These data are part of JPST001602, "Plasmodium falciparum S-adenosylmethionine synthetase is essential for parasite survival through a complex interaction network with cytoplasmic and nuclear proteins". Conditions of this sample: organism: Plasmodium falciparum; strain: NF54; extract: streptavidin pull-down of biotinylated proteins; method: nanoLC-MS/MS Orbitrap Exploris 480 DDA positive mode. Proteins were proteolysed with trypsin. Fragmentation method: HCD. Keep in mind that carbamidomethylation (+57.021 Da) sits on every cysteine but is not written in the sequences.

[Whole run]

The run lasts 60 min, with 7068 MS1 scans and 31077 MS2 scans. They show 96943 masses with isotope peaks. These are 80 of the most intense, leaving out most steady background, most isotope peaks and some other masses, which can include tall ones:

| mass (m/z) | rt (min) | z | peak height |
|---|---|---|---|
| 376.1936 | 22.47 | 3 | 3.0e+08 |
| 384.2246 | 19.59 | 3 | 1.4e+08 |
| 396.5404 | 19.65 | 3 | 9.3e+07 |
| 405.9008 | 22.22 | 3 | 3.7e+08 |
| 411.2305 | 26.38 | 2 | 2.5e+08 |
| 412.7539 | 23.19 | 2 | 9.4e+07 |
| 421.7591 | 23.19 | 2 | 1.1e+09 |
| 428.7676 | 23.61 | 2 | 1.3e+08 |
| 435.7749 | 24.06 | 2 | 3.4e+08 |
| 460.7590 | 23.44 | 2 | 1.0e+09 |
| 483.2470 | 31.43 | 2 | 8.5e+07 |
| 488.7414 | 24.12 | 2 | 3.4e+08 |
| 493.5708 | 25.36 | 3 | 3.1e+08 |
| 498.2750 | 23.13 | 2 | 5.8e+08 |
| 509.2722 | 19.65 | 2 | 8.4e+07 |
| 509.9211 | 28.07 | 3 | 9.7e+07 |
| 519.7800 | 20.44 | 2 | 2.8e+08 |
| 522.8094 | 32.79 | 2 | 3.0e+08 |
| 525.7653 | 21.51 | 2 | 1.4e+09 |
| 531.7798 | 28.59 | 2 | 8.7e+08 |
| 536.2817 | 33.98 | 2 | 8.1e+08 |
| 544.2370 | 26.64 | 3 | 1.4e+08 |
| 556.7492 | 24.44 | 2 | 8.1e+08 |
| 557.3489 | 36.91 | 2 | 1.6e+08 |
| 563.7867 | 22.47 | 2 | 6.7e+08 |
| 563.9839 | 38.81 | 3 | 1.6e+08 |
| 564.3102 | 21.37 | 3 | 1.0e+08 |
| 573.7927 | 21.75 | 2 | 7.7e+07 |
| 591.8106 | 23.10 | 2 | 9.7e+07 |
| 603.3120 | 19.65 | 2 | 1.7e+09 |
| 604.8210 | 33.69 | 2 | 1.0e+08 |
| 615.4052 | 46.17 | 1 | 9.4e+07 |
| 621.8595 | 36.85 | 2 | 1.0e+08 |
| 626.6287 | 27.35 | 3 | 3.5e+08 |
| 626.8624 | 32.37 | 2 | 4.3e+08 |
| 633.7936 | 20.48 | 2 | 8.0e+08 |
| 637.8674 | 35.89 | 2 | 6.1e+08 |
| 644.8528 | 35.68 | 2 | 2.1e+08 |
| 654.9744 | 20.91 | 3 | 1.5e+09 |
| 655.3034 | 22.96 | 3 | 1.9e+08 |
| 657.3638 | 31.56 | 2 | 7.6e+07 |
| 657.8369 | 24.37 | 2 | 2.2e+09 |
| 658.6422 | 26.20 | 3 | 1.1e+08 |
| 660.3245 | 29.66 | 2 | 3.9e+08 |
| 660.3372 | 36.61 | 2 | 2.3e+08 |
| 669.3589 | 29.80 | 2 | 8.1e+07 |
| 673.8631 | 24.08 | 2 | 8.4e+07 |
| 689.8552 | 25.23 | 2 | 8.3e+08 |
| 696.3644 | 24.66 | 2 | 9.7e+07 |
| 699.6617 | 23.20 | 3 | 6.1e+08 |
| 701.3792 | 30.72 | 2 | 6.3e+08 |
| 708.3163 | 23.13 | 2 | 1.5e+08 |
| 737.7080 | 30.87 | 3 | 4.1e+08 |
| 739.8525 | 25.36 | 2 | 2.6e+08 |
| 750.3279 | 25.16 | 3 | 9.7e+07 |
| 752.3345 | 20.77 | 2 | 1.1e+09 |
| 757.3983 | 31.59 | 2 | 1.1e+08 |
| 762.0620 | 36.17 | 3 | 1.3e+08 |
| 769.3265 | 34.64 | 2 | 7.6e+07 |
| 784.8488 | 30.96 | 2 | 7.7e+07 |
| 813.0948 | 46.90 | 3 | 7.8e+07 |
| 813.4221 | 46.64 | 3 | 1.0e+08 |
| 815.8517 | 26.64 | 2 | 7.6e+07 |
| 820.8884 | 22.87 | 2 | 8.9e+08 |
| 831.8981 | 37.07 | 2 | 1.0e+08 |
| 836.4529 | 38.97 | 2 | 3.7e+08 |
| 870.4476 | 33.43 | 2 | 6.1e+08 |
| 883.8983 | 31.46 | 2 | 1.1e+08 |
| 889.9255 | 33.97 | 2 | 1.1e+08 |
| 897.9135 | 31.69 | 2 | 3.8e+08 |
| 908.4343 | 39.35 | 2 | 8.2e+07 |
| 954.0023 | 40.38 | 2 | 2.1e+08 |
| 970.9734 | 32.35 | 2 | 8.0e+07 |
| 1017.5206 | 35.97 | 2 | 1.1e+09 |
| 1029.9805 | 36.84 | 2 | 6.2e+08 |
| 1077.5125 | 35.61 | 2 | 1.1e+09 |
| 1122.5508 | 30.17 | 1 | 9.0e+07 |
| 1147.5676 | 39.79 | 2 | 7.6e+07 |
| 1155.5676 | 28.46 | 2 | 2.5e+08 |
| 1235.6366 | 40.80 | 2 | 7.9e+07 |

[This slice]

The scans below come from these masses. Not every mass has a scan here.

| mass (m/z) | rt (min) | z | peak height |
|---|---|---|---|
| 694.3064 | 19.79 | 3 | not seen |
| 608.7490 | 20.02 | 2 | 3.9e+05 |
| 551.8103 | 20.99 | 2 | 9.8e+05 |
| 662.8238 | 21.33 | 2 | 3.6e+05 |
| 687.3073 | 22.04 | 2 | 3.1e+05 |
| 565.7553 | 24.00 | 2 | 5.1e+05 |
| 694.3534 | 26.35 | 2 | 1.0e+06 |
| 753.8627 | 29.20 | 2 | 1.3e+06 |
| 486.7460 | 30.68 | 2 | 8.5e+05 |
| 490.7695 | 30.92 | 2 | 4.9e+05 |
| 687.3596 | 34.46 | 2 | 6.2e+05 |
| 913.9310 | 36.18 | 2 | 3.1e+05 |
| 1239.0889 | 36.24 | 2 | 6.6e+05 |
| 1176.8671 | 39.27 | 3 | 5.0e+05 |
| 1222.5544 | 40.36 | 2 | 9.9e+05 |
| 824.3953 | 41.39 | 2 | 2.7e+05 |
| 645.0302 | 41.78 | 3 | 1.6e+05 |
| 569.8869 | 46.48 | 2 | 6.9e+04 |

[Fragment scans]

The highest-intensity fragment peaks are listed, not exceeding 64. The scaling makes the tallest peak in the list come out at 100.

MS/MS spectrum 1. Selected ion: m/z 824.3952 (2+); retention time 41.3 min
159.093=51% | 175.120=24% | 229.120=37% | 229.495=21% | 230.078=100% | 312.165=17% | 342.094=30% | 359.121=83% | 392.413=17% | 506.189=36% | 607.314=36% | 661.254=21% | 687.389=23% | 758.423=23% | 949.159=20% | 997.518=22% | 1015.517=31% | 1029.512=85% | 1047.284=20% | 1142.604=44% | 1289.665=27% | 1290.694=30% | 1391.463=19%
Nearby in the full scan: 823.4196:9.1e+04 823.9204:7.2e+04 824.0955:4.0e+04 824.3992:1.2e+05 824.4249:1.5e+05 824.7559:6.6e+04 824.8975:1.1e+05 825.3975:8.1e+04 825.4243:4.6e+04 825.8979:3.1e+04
Fragment matches: y5 607.314, y8 +FFQ 1029.512, y9 +I 1142.604, y10 +F 1289.665, b2 +ND 230.078, b3 +E 359.121, b4 +F 506.189, b3-NH3 342.094
ID: NDEFIFFQMESLK
Estimated confidence: 0.90

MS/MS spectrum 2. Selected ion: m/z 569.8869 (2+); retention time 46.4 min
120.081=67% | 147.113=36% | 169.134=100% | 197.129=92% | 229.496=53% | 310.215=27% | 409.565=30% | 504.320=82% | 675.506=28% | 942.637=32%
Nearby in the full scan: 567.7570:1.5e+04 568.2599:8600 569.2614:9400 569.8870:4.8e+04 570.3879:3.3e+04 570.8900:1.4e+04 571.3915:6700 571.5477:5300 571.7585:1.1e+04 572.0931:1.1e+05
Fragment matches: y1 +K 147.113, y4 +PLF 504.320, y8 942.637, b2 +PV 197.129, b3 +I 310.215, a2 169.134, immonium F 120.081
ID: PVIIVLPLFK
Estimated confidence: 0.80

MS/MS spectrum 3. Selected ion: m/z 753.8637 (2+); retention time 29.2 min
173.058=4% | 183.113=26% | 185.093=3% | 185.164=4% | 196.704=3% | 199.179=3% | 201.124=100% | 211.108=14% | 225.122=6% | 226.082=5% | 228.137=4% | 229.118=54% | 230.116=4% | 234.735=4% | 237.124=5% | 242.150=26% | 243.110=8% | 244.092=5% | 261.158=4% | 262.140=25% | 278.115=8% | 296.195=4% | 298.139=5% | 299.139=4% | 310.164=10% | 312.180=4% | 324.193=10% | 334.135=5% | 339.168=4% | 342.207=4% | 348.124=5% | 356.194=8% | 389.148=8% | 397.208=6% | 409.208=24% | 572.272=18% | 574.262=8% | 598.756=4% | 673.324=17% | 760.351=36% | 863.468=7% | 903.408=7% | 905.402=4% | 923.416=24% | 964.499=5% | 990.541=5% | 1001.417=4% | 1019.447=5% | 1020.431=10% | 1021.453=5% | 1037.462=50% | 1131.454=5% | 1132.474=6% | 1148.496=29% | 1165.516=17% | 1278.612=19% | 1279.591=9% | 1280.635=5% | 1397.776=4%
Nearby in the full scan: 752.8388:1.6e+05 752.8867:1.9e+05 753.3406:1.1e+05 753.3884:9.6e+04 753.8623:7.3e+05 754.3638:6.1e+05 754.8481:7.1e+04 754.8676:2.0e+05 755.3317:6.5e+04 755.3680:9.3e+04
Fragment matches: y2 +DK 262.140, y3 +F 409.208, y4 +Y 572.272, y5 +T 673.324, y6 +S 760.351, y7 +Y 923.416, y8 +N 1037.462, y9 +Q 1165.516, y10 +L 1278.612, b2 +EV 229.118, b3 +L 342.207, y7-H2O 905.402, y8-H2O 1019.447, y8-NH3 1020.431, y9-NH3 1148.496, y9-H2O^2 574.262, b2-H2O 211.108, b3-H2O 324.193, a2 201.124, internal LQ 242.150, internal QN 243.110, internal NY 278.115, internal LQN 356.194
ID: EVLQNYSTYFDK
Estimated confidence: 0.99

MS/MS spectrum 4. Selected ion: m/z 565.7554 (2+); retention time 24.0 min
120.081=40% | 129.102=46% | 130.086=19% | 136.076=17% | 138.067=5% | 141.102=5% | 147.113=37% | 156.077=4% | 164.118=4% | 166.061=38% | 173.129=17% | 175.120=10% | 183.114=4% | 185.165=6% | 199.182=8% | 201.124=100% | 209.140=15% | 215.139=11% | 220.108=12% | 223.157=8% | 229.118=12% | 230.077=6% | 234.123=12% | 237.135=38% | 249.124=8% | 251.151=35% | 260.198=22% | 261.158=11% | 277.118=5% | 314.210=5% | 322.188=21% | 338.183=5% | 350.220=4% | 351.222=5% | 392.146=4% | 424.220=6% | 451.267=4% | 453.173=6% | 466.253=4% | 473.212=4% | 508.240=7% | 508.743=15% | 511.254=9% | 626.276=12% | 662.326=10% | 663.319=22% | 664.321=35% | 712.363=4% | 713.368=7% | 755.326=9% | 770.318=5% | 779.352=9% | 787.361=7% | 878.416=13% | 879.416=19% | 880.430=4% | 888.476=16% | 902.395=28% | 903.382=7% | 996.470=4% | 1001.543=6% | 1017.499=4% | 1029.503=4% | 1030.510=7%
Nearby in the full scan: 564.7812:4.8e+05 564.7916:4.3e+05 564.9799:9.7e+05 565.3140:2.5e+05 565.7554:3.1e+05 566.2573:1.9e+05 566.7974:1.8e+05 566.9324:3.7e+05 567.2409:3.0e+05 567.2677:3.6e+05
Fragment matches: y1 +K 147.113, y2 +N 261.158, y3 +Y 424.220, y4 +S 511.254, y5 +D 626.276, y6 +E 755.326, y7 +F 902.395, y8^2 +I 508.240, b2 +DI 229.118, y1-H2O 129.102, y1-NH3 130.086, a2 201.124, internal FED 392.146, immonium F 120.081, immonium Y 136.076
ID: DIFEDSYNK
Estimated confidence: 0.99

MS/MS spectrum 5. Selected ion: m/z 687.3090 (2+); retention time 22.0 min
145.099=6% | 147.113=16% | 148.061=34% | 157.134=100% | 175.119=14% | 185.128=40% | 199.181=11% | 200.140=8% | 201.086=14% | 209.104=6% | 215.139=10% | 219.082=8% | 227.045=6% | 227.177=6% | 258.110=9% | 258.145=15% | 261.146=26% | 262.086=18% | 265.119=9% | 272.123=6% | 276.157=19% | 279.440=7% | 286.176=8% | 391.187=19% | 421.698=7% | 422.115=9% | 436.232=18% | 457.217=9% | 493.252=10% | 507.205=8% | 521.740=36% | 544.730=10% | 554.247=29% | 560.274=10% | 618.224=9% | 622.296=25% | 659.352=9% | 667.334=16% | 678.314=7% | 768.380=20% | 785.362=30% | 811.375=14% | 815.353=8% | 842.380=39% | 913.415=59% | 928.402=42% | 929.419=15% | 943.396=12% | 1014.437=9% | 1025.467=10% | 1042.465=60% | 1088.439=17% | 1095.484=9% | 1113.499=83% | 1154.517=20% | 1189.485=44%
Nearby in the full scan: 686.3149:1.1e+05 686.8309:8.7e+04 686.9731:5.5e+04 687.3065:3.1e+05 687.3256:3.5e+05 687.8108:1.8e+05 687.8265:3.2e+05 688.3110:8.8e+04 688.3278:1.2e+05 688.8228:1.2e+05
Fragment matches: y1 +K 147.113, y2 +E 276.157, y3 +D 391.187, y4 +Y 554.247, y5 +L 667.334, y6 +T 768.380, y7 +C 928.402, y8 +C 1088.439, y8^2 544.730, y9 +T 1189.485, b2 +AI 185.128, b3 +T 286.176, y2-H2O 258.145, a2 157.134, prec-H2O^2 678.314, internal TCC 422.115
ID: AITCCTLYDEK
Estimated confidence: 0.99

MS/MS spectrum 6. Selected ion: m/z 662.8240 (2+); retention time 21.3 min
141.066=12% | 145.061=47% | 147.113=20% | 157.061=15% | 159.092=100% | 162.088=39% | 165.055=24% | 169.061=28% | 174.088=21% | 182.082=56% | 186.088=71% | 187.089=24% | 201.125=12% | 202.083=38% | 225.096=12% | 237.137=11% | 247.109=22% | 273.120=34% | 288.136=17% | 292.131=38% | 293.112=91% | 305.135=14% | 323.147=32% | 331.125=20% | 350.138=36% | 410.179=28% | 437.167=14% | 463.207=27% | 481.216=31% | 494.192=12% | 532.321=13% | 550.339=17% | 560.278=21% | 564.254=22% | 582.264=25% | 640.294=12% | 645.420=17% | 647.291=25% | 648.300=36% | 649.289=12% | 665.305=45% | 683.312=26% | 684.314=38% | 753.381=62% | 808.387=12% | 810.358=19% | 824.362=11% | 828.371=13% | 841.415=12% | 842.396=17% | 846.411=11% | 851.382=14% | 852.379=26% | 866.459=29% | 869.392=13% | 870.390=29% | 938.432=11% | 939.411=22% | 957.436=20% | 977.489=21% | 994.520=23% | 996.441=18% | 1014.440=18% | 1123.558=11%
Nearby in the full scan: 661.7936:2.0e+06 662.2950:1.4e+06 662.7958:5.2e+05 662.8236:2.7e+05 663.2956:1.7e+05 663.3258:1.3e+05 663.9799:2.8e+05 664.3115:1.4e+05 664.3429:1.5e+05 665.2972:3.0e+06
Fragment matches: y1 +K 147.113, y6 753.381, y7 +I 866.459, y8 +Q 994.520, y9 +E 1123.558, b2 +NS 202.083, b3 +E 331.125, y8-NH3 977.489, a2 174.088
ID: NSEQISENYIK
Estimated confidence: 0.90

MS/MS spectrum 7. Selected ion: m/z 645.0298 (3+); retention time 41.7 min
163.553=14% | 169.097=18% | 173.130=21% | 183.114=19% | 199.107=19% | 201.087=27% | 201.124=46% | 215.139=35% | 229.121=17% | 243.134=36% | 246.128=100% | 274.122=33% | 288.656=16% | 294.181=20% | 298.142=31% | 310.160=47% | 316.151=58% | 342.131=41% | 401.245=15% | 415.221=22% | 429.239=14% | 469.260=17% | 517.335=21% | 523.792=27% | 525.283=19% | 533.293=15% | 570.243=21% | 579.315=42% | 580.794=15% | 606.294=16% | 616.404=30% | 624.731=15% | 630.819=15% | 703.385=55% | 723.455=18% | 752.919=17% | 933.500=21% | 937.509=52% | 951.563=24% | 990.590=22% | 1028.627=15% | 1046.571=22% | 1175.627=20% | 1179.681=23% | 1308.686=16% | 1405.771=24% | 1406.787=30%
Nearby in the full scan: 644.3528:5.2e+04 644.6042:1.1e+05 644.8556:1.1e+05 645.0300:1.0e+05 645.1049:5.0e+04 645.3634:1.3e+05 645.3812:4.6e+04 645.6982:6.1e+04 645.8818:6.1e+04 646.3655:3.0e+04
Fragment matches: y6 723.455, y8 +DI 951.563, y10 +DI 1179.681, y12 +PE 1405.771, y12^2 703.385, y13^2 +V 752.919, b2 +LS 201.124, b3 +D 316.151, b4 +I 429.239, b2-H2O 183.114, b3-H2O 298.142, a2 173.130, internal PED 342.131, internal SDIV 415.221, internal PEDID 570.243, y12 iso1 1406.787
ID: LSDIVPEDIDILNHLVK
Estimated confidence: 0.90

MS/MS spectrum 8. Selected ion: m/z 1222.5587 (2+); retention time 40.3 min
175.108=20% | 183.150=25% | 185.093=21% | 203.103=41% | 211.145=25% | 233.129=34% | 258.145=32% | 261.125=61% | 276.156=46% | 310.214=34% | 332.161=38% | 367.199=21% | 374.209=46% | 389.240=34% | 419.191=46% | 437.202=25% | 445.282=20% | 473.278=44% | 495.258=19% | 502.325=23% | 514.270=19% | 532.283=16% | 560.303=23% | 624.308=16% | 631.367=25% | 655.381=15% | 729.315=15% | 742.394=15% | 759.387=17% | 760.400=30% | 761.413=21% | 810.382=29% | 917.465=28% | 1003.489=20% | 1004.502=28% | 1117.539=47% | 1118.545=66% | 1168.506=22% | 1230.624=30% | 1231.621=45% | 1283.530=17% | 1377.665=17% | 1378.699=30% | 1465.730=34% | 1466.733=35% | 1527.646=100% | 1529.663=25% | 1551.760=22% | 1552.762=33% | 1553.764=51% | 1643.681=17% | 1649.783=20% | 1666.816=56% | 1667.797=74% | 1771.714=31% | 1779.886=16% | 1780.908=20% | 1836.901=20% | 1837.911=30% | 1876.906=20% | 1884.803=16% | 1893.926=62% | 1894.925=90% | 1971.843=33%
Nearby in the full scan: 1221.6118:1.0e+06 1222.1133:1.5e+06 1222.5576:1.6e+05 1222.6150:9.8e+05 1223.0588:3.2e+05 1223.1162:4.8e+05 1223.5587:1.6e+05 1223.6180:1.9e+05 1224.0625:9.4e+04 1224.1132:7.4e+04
Fragment matches: y4 495.258, y5 +E 624.308, y6 +W 810.382, y9 +QDD 1168.506, y10 +D 1283.530, y12 +PF 1527.646, y14 +ED 1771.714, y15 +I 1884.803, y16 +S 1971.843, b2 +YP 261.125, b3 +I 374.209, b4 +V 473.278, b8 917.465, b6-H2O 655.381, a2 233.129, a4 445.282, internal PIV 310.214
ID: YPIVSIEDPFDQDDWENYAK
Estimated confidence: 0.99
Probable second peptide in the scan: TTFSLGGLNSSFINNEEELIEK, charge 2, m/z 1221.61; its peaks: b2 203.103, y2 276.156, y3 389.240, b4 437.202, y4 502.325, y5 631.367, y9 1117.539, y10 1230.624, y13 1551.760, b15 1553.764

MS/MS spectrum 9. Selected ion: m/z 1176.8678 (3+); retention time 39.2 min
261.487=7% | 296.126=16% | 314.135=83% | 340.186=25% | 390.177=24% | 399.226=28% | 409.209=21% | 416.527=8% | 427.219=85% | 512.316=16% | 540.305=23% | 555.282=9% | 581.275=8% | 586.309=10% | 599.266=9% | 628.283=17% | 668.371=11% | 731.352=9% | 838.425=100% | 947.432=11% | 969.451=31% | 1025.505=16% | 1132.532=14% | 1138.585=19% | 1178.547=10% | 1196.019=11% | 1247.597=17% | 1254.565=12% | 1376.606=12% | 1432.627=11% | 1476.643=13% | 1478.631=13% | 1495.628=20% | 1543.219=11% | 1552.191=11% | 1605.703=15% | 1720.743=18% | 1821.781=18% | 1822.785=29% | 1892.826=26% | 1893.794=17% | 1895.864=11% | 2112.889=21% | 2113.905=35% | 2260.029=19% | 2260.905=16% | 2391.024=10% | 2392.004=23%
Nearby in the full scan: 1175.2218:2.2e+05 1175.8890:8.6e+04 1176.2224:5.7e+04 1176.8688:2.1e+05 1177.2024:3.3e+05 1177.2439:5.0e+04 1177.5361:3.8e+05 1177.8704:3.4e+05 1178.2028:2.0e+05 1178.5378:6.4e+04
Fragment matches: y3 +HYA 390.177, y5 +TH 628.283, y7 +PL 838.425, y8 +M 969.451, y9 +Y 1132.532, y12 +TEN 1476.643, y13 +E 1605.703, y14 +D 1720.743, y15 +T 1821.781, y16 +A 1892.826, y18 +GY 2112.889, y20 +MF 2391.024, y20^2 1196.019, b3 +SPE 314.135, b4 +L 427.219, b5 +I 540.305, b7 +GA 668.371, b11 1025.505, b12 +I 1138.585, b3-H2O 296.126, b4-H2O 409.209, a4 399.226, internal PEL 340.186, internal PLTHH 586.309, y15 iso1 1822.785, y18 iso1 2113.905
ID: SPELIGAGDQGIMFGYATDETENYMPLTHHYA
Estimated confidence: 0.99

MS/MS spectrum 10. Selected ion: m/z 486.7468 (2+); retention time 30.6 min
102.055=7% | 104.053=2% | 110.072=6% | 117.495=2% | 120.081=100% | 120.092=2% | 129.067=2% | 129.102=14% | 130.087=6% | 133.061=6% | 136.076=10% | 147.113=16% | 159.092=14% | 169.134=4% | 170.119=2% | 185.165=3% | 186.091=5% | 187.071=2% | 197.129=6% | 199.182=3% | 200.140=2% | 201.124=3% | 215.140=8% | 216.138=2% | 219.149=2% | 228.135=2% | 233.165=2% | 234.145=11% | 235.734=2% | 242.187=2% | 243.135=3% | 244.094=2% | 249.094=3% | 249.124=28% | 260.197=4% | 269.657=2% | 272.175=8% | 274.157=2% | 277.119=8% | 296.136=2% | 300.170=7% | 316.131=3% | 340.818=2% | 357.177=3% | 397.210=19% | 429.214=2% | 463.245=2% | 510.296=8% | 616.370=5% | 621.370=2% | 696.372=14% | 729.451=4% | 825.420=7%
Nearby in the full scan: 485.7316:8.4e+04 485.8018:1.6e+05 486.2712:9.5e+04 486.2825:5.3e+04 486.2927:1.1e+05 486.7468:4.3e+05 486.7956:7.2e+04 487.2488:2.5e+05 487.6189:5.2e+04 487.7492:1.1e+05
Fragment matches: y1 +K 147.113, y2 +S 234.145, y3 +Y 397.210, y4 +L 510.296, y5 +W 696.372, y6 +E 825.420, b2 +FE 277.119, y1-H2O 129.102, y1-NH3 130.087, y2-H2O 216.138, a2 249.124, internal WL-CO 272.175, internal WL 300.170, internal EW 316.131, internal EWL 429.214, immonium E 102.055, immonium F 120.081, immonium Y 136.076, immonium W 159.092
ID: FEWLYSK
Estimated confidence: 0.99

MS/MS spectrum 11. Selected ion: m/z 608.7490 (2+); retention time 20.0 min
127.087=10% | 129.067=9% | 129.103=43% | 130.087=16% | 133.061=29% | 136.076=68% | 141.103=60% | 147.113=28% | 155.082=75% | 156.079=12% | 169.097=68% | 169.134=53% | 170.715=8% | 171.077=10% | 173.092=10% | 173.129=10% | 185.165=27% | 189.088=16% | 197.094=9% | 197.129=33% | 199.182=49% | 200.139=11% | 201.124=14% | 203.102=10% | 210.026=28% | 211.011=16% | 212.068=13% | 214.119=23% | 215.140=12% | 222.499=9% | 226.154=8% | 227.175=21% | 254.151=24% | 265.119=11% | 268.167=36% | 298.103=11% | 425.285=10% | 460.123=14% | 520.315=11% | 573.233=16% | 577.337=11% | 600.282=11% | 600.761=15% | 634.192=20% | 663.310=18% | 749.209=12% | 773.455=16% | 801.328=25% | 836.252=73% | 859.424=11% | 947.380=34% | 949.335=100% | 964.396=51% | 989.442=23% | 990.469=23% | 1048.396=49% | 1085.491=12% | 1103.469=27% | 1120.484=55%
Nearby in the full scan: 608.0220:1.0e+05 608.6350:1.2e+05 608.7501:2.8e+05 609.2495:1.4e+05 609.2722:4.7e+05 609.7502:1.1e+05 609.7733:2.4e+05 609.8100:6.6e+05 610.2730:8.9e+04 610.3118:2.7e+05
Fragment matches: none made
ID: unknown

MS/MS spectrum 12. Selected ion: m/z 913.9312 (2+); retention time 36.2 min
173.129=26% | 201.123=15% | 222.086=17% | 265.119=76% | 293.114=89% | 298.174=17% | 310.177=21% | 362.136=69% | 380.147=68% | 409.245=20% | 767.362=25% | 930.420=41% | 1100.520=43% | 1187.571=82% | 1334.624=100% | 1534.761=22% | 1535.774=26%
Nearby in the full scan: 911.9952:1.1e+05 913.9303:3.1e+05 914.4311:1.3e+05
Fragment matches: y2 +YK 310.177, y3 +V 409.245, y6 +NDE 767.362, y7 +Y 930.420, y9 +GL 1100.520, y10 +S 1187.571, y11 +F 1334.624, y13 +SI 1534.761, b2 +YE 293.114, b3 +S 380.147, b3-H2O 362.136, a2 265.119, internal SI-CO 173.129, internal SI 201.123, y13 iso1 1535.774
ID: YESIFSGLYNDEVYK
Estimated confidence: 0.99

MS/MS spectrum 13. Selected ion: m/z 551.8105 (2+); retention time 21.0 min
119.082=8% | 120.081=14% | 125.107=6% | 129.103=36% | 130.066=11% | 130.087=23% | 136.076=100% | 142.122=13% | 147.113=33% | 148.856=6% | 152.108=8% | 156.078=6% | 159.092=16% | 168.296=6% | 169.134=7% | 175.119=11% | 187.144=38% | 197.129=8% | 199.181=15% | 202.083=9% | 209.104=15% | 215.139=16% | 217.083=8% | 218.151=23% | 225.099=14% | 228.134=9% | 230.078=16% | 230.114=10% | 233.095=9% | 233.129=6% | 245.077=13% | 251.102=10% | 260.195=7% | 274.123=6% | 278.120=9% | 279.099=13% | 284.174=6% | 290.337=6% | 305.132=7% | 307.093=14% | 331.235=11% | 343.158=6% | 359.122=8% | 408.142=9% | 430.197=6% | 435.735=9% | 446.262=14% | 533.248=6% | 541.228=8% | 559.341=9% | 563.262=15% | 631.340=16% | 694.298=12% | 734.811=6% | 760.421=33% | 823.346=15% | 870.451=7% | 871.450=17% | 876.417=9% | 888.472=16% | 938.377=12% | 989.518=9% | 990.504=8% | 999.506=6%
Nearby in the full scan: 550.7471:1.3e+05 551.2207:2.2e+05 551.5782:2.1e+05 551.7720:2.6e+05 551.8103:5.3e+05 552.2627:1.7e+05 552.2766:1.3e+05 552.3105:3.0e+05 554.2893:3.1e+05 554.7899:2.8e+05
Fragment matches: y1 +K 147.113, y2 +A 218.151, y3 +I 331.235, y4 +D 446.262, y5 +I 559.341, y7 +SN 760.421, y8 +Q 888.472, y9 +T 989.518, b2 +LT 215.139, y1-H2O 129.103, y1-NH3 130.087, y8-NH3 871.450, y8-H2O^2 435.735, b2-H2O 197.129, a2 187.144, internal SNID 430.197
ID: LTQSNIDIAK
Estimated confidence: 0.99

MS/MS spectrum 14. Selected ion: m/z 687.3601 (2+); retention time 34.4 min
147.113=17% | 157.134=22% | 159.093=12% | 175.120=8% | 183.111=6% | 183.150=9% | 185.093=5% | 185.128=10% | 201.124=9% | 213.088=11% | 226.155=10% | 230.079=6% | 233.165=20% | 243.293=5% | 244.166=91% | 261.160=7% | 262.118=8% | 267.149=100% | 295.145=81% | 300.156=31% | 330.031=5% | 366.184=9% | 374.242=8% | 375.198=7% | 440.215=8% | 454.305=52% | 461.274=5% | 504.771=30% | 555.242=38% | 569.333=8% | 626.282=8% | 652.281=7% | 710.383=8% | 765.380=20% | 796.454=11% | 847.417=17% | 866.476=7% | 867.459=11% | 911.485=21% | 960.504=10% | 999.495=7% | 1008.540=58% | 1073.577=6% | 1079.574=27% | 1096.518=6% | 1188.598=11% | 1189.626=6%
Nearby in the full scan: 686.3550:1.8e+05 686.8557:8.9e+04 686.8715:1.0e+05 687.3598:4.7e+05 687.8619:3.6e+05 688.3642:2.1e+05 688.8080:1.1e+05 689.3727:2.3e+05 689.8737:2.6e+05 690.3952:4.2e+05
Fragment matches: y1 +K 147.113, y2 +P 244.166, y4 +PI 454.305, y5 +D 569.333, y7 +NL 796.454, y8 +D 911.485, y9 +P 1008.540, y9^2 504.771, y10 +A 1079.574, b2 +FF 295.145, b3 +A 366.184, y2-H2O 226.155, a2 267.149, internal PD-CO 185.093, internal PD 213.088, internal DN 230.079, internal PDNL 440.215, internal PDNLD 555.242
ID: FFAPDNLDPIPK
Estimated confidence: 0.99

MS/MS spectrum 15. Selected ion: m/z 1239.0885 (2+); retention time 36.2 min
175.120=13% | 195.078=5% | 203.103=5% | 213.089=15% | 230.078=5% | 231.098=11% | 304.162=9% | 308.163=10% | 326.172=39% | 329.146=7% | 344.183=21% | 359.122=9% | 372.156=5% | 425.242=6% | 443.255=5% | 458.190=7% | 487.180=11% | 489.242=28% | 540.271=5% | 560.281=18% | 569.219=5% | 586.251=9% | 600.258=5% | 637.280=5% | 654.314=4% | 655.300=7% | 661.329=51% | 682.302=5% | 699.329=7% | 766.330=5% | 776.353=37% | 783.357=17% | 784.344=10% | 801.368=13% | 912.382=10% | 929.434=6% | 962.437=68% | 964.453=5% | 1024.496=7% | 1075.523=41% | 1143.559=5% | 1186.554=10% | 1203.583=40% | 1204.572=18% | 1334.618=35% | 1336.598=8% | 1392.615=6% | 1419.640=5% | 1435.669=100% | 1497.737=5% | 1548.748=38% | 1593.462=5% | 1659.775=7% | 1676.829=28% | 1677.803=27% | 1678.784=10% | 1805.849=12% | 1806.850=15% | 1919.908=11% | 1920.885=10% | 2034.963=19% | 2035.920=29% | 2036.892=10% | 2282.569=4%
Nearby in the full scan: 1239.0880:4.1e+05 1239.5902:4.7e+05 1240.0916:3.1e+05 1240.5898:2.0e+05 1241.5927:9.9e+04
Fragment matches: y1 +R 175.120, y2 +E 304.162, y4 +GQ 489.242, y5 +A 560.281, y6 +T 661.329, y7 +D 776.353, y8 +W 962.437, y9 +I 1075.523, y10 +Q 1203.583, y11 +M 1334.618, y12 +T 1435.669, y13 +I 1548.748, y14 +Q 1676.829, y15 +E 1805.849, y16 +N 1919.908, b2 +ET 231.098, b3 +I 344.183, b4 +V 443.255, b7 +DNE 801.368, b8 +Q 929.434, b10 +IT 1143.559, y10-NH3 1186.554, y14-NH3 1659.775, b2-H2O 213.089, b3-H2O 326.172, b4-H2O 425.242, b5-H2O 540.271, b6-H2O 654.314, b6-NH3 655.300, b7-H2O 783.357, b7-NH3 784.344, b9-H2O 1024.496, b13-H2O 1497.737, a2 203.103, internal DN 230.078, internal VDN 329.146, internal DNE 359.122, internal VDNE 458.190, internal DNEQ 487.180, y15 iso1 1806.850
ID: ETIVDNEQITMQIWDTAGQER
Estimated confidence: 0.99

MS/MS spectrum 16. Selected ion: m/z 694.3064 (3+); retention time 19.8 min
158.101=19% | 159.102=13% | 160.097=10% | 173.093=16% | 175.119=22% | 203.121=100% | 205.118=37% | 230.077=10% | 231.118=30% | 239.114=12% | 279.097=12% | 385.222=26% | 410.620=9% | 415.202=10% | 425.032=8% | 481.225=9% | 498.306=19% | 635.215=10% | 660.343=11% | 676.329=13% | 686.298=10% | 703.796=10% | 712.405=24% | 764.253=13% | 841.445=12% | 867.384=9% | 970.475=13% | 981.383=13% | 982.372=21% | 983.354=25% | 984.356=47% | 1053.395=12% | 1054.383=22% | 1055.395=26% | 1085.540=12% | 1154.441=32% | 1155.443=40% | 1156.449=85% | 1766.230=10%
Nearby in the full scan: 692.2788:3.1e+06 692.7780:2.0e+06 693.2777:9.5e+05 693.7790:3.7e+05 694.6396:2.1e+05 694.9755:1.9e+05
Fragment matches: none made
ID: unidentified

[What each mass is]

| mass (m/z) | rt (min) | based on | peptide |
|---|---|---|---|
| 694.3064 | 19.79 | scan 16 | unknown |
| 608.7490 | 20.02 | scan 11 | unknown |
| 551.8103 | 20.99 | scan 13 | LTQSNIDIAK |
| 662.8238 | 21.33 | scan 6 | NSEQISENYIK |
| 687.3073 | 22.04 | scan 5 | AITCCTLYDEK |
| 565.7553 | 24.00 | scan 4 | DIFEDSYNK |
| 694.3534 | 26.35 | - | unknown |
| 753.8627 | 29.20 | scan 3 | EVLQNYSTYFDK |
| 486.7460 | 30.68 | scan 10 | FEWLYSK |
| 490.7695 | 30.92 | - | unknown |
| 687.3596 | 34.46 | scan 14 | FFAPDNLDPIPK |
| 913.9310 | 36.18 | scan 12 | YESIFSGLYNDEVYK |
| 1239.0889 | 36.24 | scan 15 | ETIVDNEQITMQIWDTAGQER |
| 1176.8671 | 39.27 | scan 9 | SPELIGAGDQGIMFGYATDETENYMPLTHHYA |
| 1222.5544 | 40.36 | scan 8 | YPIVSIEDPFDQDDWENYAK |
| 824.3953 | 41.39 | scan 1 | NDEFIFFQMESLK |
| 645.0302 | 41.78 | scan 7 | LSDIVPEDIDILNHLVK |
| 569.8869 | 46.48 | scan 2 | PVIIVLPLFK (uncertain) |